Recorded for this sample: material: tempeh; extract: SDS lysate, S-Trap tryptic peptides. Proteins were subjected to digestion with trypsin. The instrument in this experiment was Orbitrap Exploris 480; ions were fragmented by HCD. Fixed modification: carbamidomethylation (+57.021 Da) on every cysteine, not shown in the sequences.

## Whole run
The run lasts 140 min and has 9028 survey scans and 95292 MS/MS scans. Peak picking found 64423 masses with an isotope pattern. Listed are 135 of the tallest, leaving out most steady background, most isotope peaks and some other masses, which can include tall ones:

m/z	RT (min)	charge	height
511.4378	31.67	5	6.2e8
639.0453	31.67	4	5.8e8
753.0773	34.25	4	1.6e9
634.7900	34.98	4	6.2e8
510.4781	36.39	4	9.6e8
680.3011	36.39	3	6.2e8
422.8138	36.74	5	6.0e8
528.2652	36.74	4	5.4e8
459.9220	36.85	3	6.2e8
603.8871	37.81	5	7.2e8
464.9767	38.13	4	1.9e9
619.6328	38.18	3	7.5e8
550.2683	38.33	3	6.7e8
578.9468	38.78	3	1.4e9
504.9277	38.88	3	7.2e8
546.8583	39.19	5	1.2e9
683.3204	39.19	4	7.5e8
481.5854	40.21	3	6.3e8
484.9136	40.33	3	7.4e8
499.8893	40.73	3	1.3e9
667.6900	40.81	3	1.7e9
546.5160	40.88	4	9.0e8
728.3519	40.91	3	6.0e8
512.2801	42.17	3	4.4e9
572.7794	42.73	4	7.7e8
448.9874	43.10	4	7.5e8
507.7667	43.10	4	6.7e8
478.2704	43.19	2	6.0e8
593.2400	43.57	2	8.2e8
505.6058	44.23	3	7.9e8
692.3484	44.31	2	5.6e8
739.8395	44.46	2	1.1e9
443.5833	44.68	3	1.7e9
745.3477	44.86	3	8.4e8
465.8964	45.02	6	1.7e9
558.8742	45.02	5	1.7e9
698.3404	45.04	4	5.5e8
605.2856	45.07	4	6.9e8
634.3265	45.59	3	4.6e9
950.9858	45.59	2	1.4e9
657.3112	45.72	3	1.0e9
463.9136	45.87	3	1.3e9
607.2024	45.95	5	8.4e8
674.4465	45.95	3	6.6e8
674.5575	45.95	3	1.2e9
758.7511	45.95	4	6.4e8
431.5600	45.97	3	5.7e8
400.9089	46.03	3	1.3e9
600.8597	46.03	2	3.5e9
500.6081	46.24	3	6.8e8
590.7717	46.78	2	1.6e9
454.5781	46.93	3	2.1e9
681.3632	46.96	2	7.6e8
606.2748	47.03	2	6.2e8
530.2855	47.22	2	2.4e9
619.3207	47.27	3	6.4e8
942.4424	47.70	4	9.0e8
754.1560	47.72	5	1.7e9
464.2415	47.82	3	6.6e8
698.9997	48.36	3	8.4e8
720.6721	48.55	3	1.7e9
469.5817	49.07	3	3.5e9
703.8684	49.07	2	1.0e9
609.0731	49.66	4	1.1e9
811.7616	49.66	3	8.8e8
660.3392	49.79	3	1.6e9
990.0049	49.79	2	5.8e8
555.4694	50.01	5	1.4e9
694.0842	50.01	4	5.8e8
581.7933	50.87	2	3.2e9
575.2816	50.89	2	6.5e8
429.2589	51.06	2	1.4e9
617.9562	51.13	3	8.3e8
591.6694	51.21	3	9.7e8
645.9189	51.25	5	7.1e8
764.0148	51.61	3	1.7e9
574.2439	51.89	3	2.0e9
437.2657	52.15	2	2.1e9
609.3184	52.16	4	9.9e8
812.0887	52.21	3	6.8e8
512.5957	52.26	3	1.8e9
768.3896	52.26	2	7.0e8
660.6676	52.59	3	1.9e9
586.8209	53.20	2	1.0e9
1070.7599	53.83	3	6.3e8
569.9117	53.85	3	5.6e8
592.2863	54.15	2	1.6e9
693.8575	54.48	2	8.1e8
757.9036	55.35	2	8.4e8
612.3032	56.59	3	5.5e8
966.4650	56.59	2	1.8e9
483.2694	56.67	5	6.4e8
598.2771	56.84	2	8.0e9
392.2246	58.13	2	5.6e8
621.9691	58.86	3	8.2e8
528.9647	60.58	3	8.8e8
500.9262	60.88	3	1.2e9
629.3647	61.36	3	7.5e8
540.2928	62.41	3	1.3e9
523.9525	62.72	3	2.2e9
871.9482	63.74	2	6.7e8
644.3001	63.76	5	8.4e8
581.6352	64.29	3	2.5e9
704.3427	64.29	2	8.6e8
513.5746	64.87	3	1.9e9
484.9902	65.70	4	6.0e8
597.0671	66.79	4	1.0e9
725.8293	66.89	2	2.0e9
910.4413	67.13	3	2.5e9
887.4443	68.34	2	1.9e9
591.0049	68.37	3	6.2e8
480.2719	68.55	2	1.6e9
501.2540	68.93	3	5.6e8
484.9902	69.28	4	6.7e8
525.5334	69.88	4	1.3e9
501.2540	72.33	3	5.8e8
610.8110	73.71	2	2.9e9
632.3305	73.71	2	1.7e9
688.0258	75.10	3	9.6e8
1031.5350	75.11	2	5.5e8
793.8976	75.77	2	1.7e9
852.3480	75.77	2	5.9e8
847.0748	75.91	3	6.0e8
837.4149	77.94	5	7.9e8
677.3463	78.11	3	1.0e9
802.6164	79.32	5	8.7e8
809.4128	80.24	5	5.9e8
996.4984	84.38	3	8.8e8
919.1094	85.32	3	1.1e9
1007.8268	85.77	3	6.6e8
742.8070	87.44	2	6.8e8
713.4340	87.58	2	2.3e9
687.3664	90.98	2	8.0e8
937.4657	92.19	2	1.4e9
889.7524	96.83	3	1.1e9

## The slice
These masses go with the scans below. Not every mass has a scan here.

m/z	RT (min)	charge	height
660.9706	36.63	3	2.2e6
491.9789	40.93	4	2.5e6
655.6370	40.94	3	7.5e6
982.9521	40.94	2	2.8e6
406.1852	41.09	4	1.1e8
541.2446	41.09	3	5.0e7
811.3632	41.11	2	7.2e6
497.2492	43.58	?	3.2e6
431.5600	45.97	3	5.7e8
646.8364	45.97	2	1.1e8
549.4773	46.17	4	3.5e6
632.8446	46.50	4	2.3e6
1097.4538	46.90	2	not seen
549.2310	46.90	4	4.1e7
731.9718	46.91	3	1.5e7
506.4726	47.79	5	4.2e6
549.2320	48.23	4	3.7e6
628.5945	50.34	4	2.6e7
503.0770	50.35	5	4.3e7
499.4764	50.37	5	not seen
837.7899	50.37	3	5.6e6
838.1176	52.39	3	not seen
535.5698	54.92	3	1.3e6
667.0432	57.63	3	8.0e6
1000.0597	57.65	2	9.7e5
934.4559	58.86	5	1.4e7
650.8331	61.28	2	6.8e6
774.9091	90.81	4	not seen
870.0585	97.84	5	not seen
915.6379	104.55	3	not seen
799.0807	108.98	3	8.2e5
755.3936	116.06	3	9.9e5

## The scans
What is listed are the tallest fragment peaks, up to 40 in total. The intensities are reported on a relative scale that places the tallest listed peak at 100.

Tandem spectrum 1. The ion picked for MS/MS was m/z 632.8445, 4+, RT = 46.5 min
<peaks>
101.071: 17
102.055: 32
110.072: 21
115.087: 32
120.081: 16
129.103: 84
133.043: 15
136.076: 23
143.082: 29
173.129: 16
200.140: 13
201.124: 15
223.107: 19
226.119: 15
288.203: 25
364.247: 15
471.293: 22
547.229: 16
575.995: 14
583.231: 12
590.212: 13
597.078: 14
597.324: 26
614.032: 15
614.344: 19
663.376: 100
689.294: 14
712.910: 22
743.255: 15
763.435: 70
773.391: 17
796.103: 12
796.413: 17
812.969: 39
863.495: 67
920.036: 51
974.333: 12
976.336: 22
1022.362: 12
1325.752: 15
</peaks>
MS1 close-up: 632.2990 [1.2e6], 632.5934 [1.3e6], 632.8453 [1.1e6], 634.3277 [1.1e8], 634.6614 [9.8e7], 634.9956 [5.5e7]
Sequence: AAM[Oxidation]ENGVLTVTVPKEEDKKPQVK as its M+1 isotope
Reliability: highly likely
Peak assignments: y4 471.293, y6(2+) +KK 364.247, y11 1325.752, y11(2+) 663.376, y12(2+) +V 712.910, y13(2+) +T 763.435, y14(2+) +V 812.969, y15(2+) +T 863.495, y15(3+) 575.995, y16(2+) +L 920.036, y21(4+) 597.078, b2 +AA 143.082, b7 689.294, y1-18 129.103, b3-64 226.119, a2 115.087, internal TV-28 173.129, internal TV 201.124, immonium Q 101.071, immonium E 102.055, y21(4+)+i 597.324

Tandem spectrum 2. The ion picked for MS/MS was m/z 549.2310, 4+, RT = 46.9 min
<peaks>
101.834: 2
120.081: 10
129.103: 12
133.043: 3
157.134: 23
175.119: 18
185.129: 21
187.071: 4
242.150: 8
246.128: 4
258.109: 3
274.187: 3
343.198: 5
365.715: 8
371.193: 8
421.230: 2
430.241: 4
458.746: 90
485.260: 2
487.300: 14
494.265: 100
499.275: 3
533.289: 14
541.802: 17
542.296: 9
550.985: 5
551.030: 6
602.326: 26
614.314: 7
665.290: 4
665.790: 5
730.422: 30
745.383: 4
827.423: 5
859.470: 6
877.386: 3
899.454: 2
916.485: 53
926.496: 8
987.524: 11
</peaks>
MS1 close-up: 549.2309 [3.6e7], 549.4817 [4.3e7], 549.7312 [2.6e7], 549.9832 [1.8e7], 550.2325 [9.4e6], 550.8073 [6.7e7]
Sequence: CLDTNDFCYKPCKSRDD
Reliability: about even
Peak assignments: y7 877.386, a1 133.043, a2 246.128, immonium F 120.081

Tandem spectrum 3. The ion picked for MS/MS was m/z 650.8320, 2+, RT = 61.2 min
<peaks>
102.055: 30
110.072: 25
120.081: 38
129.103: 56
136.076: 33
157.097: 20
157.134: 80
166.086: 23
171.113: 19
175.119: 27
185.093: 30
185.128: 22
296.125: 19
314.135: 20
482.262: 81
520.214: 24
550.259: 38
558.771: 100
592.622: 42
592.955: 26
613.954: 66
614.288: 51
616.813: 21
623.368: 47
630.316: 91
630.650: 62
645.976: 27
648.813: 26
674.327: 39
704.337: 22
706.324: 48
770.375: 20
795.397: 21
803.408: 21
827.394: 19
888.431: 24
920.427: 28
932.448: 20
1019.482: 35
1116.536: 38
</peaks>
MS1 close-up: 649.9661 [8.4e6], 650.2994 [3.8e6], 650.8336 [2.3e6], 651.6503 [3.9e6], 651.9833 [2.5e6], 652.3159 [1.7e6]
Sequence: AIPSEVLAHSYN
Reliability: almost certain
Peak assignments: y2 +YN 296.125, y4 +HS 520.214, y6 +LA 704.337, y7 +V 803.408, y8 +E 932.448, y9 +S 1019.482, y10 +P 1116.536, y10(2+) 558.771, b2 +AI 185.128, y10-17(2+) 550.259, a2 157.134, internal PSE 314.135, immonium E 102.055, immonium H 110.072, immonium Y 136.076

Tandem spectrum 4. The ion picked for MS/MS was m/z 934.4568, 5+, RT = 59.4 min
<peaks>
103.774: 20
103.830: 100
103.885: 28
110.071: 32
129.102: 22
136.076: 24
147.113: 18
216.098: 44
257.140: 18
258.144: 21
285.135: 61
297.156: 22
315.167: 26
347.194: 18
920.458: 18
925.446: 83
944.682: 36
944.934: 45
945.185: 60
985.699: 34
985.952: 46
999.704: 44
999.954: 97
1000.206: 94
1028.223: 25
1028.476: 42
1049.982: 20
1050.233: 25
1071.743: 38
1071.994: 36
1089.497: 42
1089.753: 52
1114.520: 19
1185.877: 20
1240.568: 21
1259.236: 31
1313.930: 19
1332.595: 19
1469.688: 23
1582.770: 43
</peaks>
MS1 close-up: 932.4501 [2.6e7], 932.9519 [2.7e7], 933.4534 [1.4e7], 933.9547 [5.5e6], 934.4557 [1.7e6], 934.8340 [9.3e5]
Sequence: unidentified

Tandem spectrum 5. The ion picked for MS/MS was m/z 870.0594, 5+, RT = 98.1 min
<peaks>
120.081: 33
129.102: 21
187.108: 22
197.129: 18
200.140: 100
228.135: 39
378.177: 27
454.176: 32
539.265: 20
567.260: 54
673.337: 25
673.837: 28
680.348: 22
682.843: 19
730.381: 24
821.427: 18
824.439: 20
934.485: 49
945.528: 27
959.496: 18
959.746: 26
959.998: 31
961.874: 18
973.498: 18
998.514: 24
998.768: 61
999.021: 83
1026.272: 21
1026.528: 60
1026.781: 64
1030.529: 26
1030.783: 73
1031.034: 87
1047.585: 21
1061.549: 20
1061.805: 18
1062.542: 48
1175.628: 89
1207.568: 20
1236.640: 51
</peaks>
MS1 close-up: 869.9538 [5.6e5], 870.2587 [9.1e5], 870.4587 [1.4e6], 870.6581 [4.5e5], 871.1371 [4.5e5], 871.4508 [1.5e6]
Sequence: no peptide assigned

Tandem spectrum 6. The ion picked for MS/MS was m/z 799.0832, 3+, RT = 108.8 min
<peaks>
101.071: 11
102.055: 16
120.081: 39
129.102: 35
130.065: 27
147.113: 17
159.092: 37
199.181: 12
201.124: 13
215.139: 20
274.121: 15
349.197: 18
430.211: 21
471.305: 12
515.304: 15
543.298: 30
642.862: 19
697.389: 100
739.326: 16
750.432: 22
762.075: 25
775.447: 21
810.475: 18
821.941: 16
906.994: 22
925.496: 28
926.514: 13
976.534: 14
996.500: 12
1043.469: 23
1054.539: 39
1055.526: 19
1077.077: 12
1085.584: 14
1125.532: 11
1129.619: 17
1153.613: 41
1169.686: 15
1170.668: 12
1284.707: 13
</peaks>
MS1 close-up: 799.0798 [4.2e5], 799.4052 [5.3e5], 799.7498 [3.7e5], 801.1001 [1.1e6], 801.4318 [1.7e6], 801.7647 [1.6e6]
Sequence: LCVGIPTEWSVVEDLPEGPAVK
Reliability: highly likely
Peak assignments: y1 +K 147.113, y7 697.389, y7(2+) 349.197, y8 +L 810.475, y9 +D 925.496, y10 +E 1054.539, y11 +V 1153.613, b2 +LC 274.121, b4 +VG 430.211, b5 +I 543.298, y1-18 129.102, b10-18 1125.532, a5 515.304, immonium E 102.055, immonium W 159.092

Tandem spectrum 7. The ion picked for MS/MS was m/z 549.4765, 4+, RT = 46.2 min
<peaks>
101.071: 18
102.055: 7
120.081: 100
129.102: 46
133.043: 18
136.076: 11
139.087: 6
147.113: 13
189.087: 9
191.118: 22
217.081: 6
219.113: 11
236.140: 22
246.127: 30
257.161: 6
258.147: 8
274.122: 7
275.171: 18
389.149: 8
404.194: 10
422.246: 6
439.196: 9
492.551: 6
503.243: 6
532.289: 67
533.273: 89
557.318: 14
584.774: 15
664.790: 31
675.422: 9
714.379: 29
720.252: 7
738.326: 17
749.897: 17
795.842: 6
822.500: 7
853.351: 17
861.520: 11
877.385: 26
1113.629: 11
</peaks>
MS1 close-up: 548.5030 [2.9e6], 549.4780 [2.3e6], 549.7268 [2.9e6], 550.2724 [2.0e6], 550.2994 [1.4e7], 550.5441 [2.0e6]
Sequence: CLDTN[Deamidated]DFCYKPCKSRDD
Reliability: almost certain
Peak assignments: y7 877.385, y7(2+) 439.196, y8(2+) +K 503.243, y9(2+) +Y 584.774, y10(2+) +C 664.790, y11(2+) +F 738.326, y11(3+) 492.551, y12(2+) +D 795.842, y13(2+) +N[Deamidated] 853.351, b2 +CL 274.122, b3 +D 389.149, b6 +TN[Deamidated]D 720.252, a1 133.043, a2 246.127, internal DT-28 189.087, internal DT 217.081, immonium F 120.081, immonium Y 136.076

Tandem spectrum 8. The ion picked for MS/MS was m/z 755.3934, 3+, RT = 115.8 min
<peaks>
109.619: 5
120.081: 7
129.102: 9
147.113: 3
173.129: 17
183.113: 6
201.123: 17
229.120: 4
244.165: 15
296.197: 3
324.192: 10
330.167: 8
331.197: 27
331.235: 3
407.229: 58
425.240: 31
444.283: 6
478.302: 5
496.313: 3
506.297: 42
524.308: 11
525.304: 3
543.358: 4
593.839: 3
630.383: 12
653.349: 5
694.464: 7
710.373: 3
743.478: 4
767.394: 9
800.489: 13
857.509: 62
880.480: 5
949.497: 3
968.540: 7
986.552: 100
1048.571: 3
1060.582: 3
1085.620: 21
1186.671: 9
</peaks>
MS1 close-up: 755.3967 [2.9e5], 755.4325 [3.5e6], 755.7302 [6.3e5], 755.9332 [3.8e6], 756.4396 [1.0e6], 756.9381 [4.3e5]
Sequence: VANVESGGEFTISSAEEIIKAL
Reliability: about even
Alternatives: LKSLTSLNLCCNAFSTPLPK (less likely)
Peak assignments (top candidate): y3 +KAL 331.235, y10 1060.582, y14-17(2+) 767.394, immonium F 120.081

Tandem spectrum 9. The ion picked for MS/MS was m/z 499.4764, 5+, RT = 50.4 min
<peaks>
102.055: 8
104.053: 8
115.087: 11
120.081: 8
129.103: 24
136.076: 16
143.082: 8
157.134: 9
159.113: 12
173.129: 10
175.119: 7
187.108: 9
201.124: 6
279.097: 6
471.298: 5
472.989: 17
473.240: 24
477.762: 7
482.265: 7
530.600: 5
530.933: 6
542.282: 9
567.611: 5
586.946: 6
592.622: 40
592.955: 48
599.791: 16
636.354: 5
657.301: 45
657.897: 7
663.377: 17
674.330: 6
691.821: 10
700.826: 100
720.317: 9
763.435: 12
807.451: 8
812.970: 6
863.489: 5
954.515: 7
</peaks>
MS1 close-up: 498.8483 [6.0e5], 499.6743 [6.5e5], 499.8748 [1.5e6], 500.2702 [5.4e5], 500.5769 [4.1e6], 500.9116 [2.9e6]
Sequence: AAME[Dehydrated]NGVLTVTVPKEEDKKPQVK
Reliability: less likely
Alternatives: AAMENGVLT[Dehydrated]VTVPKEEDKKPQVK (less likely)
Peak assignments (top candidate): y4 471.298, y11(2+) 663.377, y13(2+) +TV 763.435, y14(2+) +V 812.970, y15(2+) +T 863.489, b2 +AA 143.082, y1-18 129.103, a2 115.087, immonium E 102.055, immonium M 104.053

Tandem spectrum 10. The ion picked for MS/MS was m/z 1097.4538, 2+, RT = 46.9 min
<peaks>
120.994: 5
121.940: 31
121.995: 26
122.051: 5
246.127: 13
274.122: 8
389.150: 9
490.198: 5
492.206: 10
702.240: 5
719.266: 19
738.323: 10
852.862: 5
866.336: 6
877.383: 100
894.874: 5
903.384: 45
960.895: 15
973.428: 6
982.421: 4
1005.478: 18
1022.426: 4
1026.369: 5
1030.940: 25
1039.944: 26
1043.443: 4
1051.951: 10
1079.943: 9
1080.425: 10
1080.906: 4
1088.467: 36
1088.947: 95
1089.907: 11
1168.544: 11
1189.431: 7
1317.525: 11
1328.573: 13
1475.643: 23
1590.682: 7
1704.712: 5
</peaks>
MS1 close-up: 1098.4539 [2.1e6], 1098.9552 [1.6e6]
Against scan 7, this peptide measures about 0.98 Da lighter. Shared peaks include scan 7's b2, b3, y7 and y11(2+). Moved by the same mass, divided by the ion's charge: scan 7's b6 to 719.266, y13(2+) to 852.862.
Sequence: CLDTNDFCYKPCKSRDD
Reliability: almost certain
Peak assignments: y4 492.206, y7 +PCK 877.383, y8 +K 1005.478, y9 +Y 1168.544, y10 +C 1328.573, y11 +F 1475.643, y11(2+) 738.323, y12 +D 1590.682, y13 +N 1704.712, y13(2+) 852.862, y14(2+) +T 903.384, y15(2+) +D 960.895, b2 +CL 274.122, b3 +D 389.150, b4 +T 490.198, b6 +ND 719.266, b7 +F 866.336, b8 +C 1026.369, b9 +Y 1189.431, b10 +K 1317.525, b15(2+) 973.428, b16(2+) +D 1030.940, y14-17(2+) 894.874, b6-17 702.240, b16-17(2+) 1022.426, a2 246.127, parent-17(2+) 1088.947

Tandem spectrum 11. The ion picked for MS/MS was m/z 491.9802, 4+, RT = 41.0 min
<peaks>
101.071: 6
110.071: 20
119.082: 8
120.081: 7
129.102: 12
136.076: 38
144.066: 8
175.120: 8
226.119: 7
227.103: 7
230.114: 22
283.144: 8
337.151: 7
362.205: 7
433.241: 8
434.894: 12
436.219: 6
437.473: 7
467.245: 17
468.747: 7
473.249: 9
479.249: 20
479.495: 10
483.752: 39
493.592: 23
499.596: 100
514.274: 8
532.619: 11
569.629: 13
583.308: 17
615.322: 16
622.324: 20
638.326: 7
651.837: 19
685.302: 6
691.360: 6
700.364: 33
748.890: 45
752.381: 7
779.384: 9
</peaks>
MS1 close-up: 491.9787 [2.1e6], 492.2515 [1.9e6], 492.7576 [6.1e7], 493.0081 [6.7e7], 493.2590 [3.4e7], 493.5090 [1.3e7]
Sequence: DKTMEKAGEYTDYASQK
Reliability: about even
Peak assignments: y3 +SQK 362.205, y4 +A 433.241, b12(2+) 685.302, y1-18 129.102, b2-18 226.119, b2-17 227.103, immonium Q 101.071, immonium Y 136.076

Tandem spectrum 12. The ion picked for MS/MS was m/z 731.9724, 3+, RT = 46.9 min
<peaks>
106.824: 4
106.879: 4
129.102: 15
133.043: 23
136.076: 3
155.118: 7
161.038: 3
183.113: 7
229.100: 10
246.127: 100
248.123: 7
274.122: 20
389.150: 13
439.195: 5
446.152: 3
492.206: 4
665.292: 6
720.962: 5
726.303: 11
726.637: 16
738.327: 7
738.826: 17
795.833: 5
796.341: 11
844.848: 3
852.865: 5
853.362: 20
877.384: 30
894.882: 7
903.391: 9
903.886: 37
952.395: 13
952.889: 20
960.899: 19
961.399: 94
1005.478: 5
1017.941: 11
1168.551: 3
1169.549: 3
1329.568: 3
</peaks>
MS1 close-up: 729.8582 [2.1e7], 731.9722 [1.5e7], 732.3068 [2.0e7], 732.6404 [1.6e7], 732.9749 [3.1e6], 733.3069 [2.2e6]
Same neutral mass as scan 10, at another charge and at about the same time. The peaks in common include scan 10's y4, y7, y8, y9, y11(2+), y13(2+), y14(2+) and y15(2+).
Sequence: CLDTNDFCYKPCKSRDD
Reliability: almost certain
Peak assignments: y4 492.206, y7 +PCK 877.384, y7(2+) 439.195, y8 +K 1005.478, y9 +Y 1168.551, y11(2+) +FC 738.327, y12(2+) +D 795.833, y13(2+) +N 852.865, y14(2+) +T 903.391, y15(2+) +D 960.899, b2 +CL 274.122, b3 +D 389.150, y14-17(2+) 894.882, y15-17(2+) 952.395, a1 133.043, a2 246.127, parent-17(3+) 726.303, internal DTND 446.152, immonium Y 136.076, parent-17(3+)+i 726.637, y15-17(2+)+i 952.889, y9+i 1169.549

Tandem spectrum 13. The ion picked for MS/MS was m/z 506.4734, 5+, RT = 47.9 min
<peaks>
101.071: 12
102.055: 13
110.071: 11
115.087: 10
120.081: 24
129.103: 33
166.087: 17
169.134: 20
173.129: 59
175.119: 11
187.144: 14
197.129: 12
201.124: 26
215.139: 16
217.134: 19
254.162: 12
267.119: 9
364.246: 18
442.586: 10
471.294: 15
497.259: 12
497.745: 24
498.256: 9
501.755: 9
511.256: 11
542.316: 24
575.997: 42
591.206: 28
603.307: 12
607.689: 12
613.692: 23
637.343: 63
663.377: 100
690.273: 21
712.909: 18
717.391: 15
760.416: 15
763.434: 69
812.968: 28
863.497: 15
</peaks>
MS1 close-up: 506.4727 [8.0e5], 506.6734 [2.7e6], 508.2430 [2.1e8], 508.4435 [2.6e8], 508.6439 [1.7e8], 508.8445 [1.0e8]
Sequence: AAM[Oxidation]EN[Deamidated]GVLTVTVPKEEDKKPQVK
Reliability: more likely than not
Peak assignments: y4 471.294, y6(2+) +KK 364.246, y11(2+) 663.377, y11(3+) 442.586, y12(2+) +V 712.909, y13(2+) +T 763.434, y14(2+) +V 812.968, y14(3+) 542.316, y15(2+) +T 863.497, y15(3+) 575.997, y16(3+) +L 613.692, b6 591.206, b7 +V 690.273, y1-18 129.103, a2 115.087, internal VP-28 169.134, internal TV-28 173.129, internal LT-28 187.144, internal VP 197.129, internal TV 201.124, internal LT 215.139, immonium Q 101.071, immonium E 102.055

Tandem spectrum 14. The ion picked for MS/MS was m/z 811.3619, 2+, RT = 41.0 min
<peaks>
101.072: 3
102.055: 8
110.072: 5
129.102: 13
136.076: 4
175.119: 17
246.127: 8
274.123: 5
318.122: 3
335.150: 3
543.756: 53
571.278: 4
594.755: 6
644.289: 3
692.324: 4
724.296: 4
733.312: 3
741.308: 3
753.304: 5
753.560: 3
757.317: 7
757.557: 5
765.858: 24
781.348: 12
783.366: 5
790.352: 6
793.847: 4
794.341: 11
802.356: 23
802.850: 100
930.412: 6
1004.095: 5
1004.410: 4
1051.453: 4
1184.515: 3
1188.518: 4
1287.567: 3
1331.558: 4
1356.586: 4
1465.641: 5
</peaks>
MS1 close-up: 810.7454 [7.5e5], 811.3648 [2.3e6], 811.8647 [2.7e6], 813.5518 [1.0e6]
Sequence: CLFDRQCAHVCR
Reliability: almost certain
Peak assignments: y1 +R 175.119, y2 +C 335.150, y4 +HV 571.278, y6 +CA 802.356, y7 +Q 930.412, y8(2+) +R 543.756, b2 +CL 274.123, b5 +FDR 692.324, b8 +QCA 1051.453, b9 +H 1188.518, b9(2+) 594.755, b10 +V 1287.567, b10(2+) 644.289, b11(2+) +C 724.296, y2-17 318.122, y9-17 1184.515, y10-17 1331.558, a2 246.127, parent-17(2+) 802.850, immonium Q 101.072, immonium H 110.072

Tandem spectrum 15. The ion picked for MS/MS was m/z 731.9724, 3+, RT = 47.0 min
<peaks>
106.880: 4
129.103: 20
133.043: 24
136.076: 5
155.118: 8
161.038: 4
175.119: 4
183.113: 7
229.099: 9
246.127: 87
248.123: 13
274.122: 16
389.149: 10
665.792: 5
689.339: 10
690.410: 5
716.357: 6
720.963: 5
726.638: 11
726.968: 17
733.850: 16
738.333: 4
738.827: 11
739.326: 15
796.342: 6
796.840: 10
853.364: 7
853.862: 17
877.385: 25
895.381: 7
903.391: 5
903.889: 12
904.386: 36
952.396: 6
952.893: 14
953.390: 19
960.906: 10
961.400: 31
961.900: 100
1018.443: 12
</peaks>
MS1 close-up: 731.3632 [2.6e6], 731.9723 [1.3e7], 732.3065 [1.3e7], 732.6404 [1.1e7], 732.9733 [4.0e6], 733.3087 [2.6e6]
The same precursor as scan 12 and at about the same time. The peaks in common include that scan's b2, b3, y7, y11(2+), y14(2+) and y15(2+).
Sequence: CLDTNDFCYKPCKSRDD
Reliability: highly likely
Peak assignments: y7 877.385, y11(2+) 738.333, y14(2+) +TND 903.391, y15(2+) +D 960.906, b2 +CL 274.122, b3 +D 389.149, b14(2+) 895.381, y15-17(2+) 952.396, a1 133.043, a2 246.127, immonium Y 136.076, y15-17(2+)+i 952.893, y15-17(2+)+2i 953.390

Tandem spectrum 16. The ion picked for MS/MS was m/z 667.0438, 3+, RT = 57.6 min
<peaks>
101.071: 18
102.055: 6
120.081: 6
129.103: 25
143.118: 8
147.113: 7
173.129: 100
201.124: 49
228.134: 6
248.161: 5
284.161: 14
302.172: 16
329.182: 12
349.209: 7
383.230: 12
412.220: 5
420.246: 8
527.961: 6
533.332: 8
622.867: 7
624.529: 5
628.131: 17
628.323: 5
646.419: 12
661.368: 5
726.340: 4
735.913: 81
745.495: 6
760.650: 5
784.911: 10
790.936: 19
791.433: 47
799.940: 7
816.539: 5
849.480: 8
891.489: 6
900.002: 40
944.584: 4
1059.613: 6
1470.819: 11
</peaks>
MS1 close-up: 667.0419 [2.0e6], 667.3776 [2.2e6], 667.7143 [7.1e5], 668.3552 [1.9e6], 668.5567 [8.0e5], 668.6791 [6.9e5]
Sequence: TVTVQPEGKDQAVLLATTK
Reliability: almost certain
Peak assignments: y1 +K 147.113, y2 +T 248.161, y3 +T 349.209, y4 +A 420.246, y5 +L 533.332, y6 +L 646.419, y9 +QAV 944.584, y10 +D 1059.613, y12(2+) +GK 622.867, y14 +PE 1470.819, y14(2+) 735.913, y15(2+) +Q 799.940, y16(2+) +V 849.480, y17(2+) +T 900.002, b2 +TV 201.124, b3 +T 302.172, y1-18 129.103, y15-18(2+) 790.936, y15-17(2+) 791.433, y17-17(2+) 891.489, b3-18 284.161, b4-18 383.230, a2 173.129, parent-17(3+) 661.368, internal VQ 228.134, internal TVQ 329.182, internal PEGK 412.220, immonium Q 101.071, immonium E 102.055

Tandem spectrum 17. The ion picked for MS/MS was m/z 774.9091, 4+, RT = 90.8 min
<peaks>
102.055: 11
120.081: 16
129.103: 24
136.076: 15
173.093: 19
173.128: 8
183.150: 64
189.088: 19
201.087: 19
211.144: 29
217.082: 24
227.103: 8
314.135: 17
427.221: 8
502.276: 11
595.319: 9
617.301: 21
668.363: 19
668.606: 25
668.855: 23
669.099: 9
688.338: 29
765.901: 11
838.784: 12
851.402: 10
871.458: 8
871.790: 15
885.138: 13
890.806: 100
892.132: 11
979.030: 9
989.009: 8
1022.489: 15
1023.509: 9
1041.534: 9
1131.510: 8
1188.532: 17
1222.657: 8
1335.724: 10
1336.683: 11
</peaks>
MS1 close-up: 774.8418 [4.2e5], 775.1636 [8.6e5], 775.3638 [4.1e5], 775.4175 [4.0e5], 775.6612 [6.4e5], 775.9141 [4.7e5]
Sequence: SEPIPEANDEPVKVVVGNSLEDIVFKSGK
Reliability: about even
Peak assignments: y11 1222.657, y12(2+) +N 668.855, y25(2+) 1335.724, y25(3+) 890.806, b2 +SE 217.082, b3 +P 314.135, b4 +I 427.221, y1-18 129.103, a2 189.088, immonium E 102.055, immonium F 120.081

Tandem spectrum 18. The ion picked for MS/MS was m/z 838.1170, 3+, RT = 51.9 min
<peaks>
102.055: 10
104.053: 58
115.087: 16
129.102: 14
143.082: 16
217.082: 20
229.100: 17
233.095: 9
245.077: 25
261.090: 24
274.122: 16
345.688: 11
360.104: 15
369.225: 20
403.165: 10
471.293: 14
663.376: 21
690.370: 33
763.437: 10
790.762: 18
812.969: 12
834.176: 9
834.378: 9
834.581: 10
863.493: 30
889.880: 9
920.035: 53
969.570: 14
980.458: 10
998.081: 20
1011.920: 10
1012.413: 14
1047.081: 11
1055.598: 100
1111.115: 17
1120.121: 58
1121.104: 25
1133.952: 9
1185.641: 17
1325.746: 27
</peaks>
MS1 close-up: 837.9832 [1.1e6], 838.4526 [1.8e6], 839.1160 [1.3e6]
Sequence: AAMEN[Deamidated]GVLTVTVPKEEDKKPQVK
Reliability: almost certain
Peak assignments: y4 471.293, y11 1325.746, y11(2+) 663.376, y13(2+) +TV 763.437, y14(2+) +V 812.969, y15(2+) +T 863.493, y16(2+) +L 920.035, y17(2+) +V 969.570, y18(2+) +G 998.081, y19(2+) +N[Deamidated] 1055.598, y20(2+) +E 1120.121, y21(2+) +M 1185.641, y21(3+) 790.762, b2 +AA 143.082, b3 +M 274.122, b4 +E 403.165, y1-18 129.102, y19-17(2+) 1047.081, y20-18(2+) 1111.115, a2 115.087, internal EN[Deamidated]-28 217.082, internal ME-28 233.095, internal EN[Deamidated] 245.077, internal ME 261.090, immonium E 102.055, immonium M 104.053

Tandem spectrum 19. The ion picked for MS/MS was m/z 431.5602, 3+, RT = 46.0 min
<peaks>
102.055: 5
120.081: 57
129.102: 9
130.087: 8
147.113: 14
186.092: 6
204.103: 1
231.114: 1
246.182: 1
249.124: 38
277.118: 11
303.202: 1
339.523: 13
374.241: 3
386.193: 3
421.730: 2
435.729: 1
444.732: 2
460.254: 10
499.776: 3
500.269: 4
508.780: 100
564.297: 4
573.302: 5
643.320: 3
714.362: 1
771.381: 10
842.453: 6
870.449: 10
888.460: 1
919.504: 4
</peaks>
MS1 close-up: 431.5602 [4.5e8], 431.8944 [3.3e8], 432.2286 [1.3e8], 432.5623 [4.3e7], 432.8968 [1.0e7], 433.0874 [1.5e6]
Sequence: FEPPRYEAGVK
Reliability: almost certain
Peak assignments: y1 +K 147.113, y2 +V 246.182, y3 +G 303.202, y4 +A 374.241, y8 919.504, y8(2+) 460.254, y9(2+) +P 508.780, y9(3+) 339.523, y10(2+) +E 573.302, b2 +FE 277.118, y1-18 129.102, y1-17 130.087, y9-18(2+) 499.776, y9-17(2+) 500.269, y10-18(2+) 564.297, a2 249.124, internal PPRYE 643.320, internal PPRYEA 714.362, immonium E 102.055, immonium F 120.081

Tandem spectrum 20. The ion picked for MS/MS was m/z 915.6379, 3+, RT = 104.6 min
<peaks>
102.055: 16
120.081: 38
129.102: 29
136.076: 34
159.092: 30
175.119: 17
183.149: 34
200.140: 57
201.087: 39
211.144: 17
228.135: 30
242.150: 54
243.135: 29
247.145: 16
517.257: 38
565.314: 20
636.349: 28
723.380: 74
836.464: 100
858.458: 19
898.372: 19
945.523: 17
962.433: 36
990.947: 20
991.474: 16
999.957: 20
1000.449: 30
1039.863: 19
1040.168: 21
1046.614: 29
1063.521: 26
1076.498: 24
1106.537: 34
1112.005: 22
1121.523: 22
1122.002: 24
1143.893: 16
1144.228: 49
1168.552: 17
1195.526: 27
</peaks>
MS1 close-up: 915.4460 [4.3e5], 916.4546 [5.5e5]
Sequence: none found

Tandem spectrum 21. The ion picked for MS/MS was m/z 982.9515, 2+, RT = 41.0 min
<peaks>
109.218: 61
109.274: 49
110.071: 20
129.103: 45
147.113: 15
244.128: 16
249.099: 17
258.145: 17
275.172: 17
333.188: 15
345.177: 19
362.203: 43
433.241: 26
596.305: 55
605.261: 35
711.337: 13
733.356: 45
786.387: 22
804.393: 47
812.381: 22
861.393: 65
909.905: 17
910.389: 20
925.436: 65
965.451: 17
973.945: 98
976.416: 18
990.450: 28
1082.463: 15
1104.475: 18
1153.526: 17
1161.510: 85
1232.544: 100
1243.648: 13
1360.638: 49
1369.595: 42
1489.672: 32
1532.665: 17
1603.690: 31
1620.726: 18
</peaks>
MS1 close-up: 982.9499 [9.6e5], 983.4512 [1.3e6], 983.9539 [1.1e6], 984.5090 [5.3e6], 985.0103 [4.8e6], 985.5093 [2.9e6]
Sequence: DKTMEKAGEYTDYASQK
Reliability: almost certain
Peak assignments: y1 +K 147.113, y2 +Q 275.172, y3 +S 362.203, y4 +A 433.241, y5 +Y 596.305, y6 +D 711.337, y7 +T 812.381, y9 +EY 1104.475, y10 +G 1161.510, y11 +A 1232.544, y12 +K 1360.638, y13 +E 1489.672, y14 +M 1620.726, y15(2+) +T 861.393, y16(2+) +K 925.436, b2 +DK 244.128, b3 +T 345.177, b5 +ME 605.261, b6 +K 733.356, b7 +A 804.393, b9 +GE 990.450, b10 +Y 1153.526, b12 +TD 1369.595, b13 +Y 1532.665, b14 +A 1603.690, b16(2+) +SQ 909.905, y1-18 129.103, y2-17 258.145, b7-18 786.387, parent-18(2+) 973.945

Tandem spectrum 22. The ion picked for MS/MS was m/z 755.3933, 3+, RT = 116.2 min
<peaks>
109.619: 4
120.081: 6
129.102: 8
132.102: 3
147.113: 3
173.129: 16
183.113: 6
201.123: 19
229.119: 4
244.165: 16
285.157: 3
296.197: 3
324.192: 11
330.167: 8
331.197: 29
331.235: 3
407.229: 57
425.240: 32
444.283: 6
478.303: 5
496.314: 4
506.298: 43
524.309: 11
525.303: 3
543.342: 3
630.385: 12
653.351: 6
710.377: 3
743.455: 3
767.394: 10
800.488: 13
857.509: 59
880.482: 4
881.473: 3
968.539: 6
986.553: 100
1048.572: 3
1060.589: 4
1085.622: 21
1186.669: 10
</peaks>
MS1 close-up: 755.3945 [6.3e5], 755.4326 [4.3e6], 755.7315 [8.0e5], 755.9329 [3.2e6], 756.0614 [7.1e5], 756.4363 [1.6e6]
Sequence: VANVESGGEFTISSAEEIIKAL
Reliability: about even
Peak assignments: y1 +L 132.102, y3 +KA 331.235, y10 1060.589, b3 +VAN 285.157, y14-17(2+) 767.394, immonium F 120.081

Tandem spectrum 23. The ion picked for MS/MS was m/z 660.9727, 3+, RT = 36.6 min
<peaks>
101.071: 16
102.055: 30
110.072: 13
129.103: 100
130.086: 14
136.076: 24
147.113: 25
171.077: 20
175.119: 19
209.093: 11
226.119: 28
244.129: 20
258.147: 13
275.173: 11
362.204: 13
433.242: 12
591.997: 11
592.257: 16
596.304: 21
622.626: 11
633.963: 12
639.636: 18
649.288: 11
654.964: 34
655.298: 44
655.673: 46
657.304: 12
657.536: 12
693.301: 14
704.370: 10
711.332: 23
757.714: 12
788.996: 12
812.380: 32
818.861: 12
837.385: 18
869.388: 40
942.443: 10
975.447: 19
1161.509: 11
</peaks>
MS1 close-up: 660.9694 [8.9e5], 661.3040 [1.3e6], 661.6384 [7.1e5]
Compared with scan 21, the neutral mass is about 16.01 Da heavier. Recurring here: that scan's y1, y2, y3, y4, y5, y6, y7 and y10. Moved by the same mass, divided by the ion's charge: that scan's y15(2+) to 869.388.
Sequence: DKTM[Oxidation]EKAGEYTDYASQK
Reliability: highly likely
Peak assignments: y1 +K 147.113, y2 +Q 275.173, y3 +S 362.204, y4 +A 433.242, y5 +Y 596.304, y6 +D 711.332, y7 +T 812.380, y8 +Y 975.447, y10 +GE 1161.509, y14(2+) 818.861, y15(2+) +T 869.388, y16(3+) +K 622.626, b2 +DK 244.129, b12(2+) 693.301, y1-18 129.103, y1-17 130.086, y2-17 258.147, y15-64(2+) 837.385, b2-18 226.119, parent-64(3+) 639.636, parent-18(3+) 654.964, parent-17(3+) 655.298, immonium Q 101.071, immonium E 102.055, immonium Y 136.076

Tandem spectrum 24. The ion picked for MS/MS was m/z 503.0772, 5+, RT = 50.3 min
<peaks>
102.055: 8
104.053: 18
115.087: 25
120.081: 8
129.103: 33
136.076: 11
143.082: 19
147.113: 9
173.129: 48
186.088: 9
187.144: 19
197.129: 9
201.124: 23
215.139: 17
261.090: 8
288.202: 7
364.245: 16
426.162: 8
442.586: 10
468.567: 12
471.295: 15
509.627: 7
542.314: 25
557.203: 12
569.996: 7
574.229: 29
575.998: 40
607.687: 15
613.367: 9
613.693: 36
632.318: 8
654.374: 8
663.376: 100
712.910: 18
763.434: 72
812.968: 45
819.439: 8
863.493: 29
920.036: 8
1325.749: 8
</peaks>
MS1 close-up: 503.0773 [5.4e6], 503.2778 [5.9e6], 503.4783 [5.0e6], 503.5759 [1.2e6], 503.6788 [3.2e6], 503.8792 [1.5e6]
Against scan 18, this peptide measures about 0.98 Da lighter. Shared peaks include scan 18's b2, y4, y11, y11(2+), y13(2+), y14(2+), y15(2+) and y16(2+).
Sequence: AAMENGVLTVTVPKEEDKKPQVK
Reliability: almost certain
Peak assignments: y1 +K 147.113, y4 +PQV 471.295, y6(2+) +KK 364.245, y11 1325.749, y11(2+) 663.376, y11(3+) 442.586, y12(2+) +V 712.910, y13(2+) +T 763.434, y14(2+) +V 812.968, y14(3+) 542.314, y15(2+) +T 863.493, y15(3+) 575.998, y16(2+) +L 920.036, y16(3+) 613.693, b2 +AA 143.082, b6 574.229, y1-18 129.103, y11-18(2+) 654.374, b6-17 557.203, a2 115.087, internal TV-28 173.129, internal LT-28 187.144, internal VP 197.129, internal TV 201.124, internal LT 215.139, internal ME 261.090, immonium E 102.055, immonium M 104.053

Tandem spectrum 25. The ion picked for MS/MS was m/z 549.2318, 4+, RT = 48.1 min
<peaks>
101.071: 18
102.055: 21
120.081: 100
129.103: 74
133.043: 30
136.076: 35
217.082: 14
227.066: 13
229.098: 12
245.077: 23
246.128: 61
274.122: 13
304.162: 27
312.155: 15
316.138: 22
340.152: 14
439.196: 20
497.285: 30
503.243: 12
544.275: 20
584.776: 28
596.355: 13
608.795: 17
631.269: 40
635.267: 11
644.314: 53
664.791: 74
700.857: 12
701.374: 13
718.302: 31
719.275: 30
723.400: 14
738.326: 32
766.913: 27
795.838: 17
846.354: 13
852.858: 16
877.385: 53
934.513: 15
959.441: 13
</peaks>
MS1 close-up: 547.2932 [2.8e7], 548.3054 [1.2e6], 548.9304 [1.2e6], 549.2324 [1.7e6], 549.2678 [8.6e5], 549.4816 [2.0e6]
Same neutral mass as scan 12, in a different charge state. Shared peaks include that scan's b2, y7, y7(2+), y11(2+), y12(2+) and y13(2+).
Sequence: CLDTNDFCYKPCKSRDD
Reliability: almost certain
Peak assignments: y7 877.385, y7(2+) 439.196, y8(2+) +K 503.243, y9(2+) +Y 584.776, y10(2+) +C 664.791, y11(2+) +F 738.326, y12(2+) +D 795.838, y13(2+) +N 852.858, b2 +CL 274.122, a1 133.043, a2 246.128, internal DT 217.082, immonium F 120.081, immonium Y 136.076

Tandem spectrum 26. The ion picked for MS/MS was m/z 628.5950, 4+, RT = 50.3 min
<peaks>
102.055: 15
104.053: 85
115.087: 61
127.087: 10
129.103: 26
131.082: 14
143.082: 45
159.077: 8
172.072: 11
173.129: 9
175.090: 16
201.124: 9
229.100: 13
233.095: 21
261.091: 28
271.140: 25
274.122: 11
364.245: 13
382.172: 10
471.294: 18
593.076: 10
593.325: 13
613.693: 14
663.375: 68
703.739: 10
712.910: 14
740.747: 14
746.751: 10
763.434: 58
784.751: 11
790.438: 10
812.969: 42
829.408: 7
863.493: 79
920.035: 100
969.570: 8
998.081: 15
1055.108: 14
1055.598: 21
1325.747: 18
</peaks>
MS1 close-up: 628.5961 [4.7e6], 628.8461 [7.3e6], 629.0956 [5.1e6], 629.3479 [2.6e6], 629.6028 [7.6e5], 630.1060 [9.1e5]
Same neutral mass as scan 24, in a different charge state and at about the same time. Recurring here: that scan's y11, y11(2+), y12(2+), y13(2+), y14(2+), y15(2+), y16(2+) and y16(3+).
Sequence: AAMENGVLTVTVPKEEDKKPQVK
Reliability: almost certain
Peak assignments: y4 471.294, y6(2+) +KK 364.245, y11 1325.747, y11(2+) 663.375, y12(2+) +V 712.910, y13(2+) +T 763.434, y14(2+) +V 812.969, y15(2+) +T 863.493, y16(2+) +L 920.035, y16(3+) 613.693, y17(2+) +V 969.570, y18(2+) +G 998.081, y19(2+) +N 1055.108, y19(3+) 703.739, y20(3+) +E 746.751, y21(3+) +M 790.438, y21(4+) 593.076, b2 +AA 143.082, b3 +M 274.122, y1-18 129.103, a2 115.087, internal NG 172.072, internal TV-28 173.129, internal TV 201.124, internal ME-28 233.095, internal ME 261.091, internal NGV 271.140, immonium E 102.055, immonium M 104.053, y21(4+)+i 593.325

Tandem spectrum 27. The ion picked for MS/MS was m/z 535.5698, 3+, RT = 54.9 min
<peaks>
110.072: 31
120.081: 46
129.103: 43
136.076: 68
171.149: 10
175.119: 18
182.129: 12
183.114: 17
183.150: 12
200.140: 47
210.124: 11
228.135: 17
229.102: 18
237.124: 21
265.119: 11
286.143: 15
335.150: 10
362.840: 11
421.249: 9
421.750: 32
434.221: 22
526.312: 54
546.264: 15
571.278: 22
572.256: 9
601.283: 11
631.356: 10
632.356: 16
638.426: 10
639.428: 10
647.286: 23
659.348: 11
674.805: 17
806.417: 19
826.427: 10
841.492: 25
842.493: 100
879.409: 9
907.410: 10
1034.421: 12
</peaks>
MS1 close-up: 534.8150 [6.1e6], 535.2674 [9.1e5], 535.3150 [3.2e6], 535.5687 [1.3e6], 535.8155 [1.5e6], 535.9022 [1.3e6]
Sequence: not identified

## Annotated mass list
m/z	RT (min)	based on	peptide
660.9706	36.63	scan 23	DKTM[Oxidation]EKAGEYTDYASQK
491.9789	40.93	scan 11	DKTMEKAGEYTDYASQK (uncertain)
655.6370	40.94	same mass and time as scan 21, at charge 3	DKTMEKAGEYTDYASQK
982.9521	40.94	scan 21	DKTMEKAGEYTDYASQK
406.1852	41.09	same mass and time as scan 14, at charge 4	CLFDRQCAHVCR
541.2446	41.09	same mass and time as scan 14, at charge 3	CLFDRQCAHVCR
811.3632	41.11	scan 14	CLFDRQCAHVCR
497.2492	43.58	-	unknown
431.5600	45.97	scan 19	FEPPRYEAGVK
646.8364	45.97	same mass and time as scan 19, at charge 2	FEPPRYEAGVK
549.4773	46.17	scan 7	CLDTN[Deamidated]DFCYKPCKSRDD
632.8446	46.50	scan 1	AAM[Oxidation]ENGVLTVTVPKEEDKKPQVK as its M+1 isotope
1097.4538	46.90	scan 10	CLDTNDFCYKPCKSRDD
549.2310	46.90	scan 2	CLDTNDFCYKPCKSRDD (uncertain)
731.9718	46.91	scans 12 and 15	CLDTNDFCYKPCKSRDD
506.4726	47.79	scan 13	AAM[Oxidation]EN[Deamidated]GVLTVTVPKEEDKKPQVK (uncertain)
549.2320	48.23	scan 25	CLDTNDFCYKPCKSRDD
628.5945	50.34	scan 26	AAMENGVLTVTVPKEEDKKPQVK
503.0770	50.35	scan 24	AAMENGVLTVTVPKEEDKKPQVK
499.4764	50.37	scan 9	AAME[Dehydrated]NGVLTVTVPKEEDKKPQVK (only a guess)
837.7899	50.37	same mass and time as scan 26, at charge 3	AAMENGVLTVTVPKEEDKKPQVK
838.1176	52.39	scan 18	AAMEN[Deamidated]GVLTVTVPKEEDKKPQVK
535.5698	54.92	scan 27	unknown
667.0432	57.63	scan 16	TVTVQPEGKDQAVLLATTK
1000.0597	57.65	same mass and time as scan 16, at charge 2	TVTVQPEGKDQAVLLATTK
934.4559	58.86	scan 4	unknown
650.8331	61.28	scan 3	AIPSEVLAHSYN
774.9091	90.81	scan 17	SEPIPEANDEPVKVVVGNSLEDIVFKSGK (uncertain)
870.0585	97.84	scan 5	unknown
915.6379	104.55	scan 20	unknown
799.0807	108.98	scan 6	LCVGIPTEWSVVEDLPEGPAVK
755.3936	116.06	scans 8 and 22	VANVESGGEFTISSAEEIIKAL (uncertain)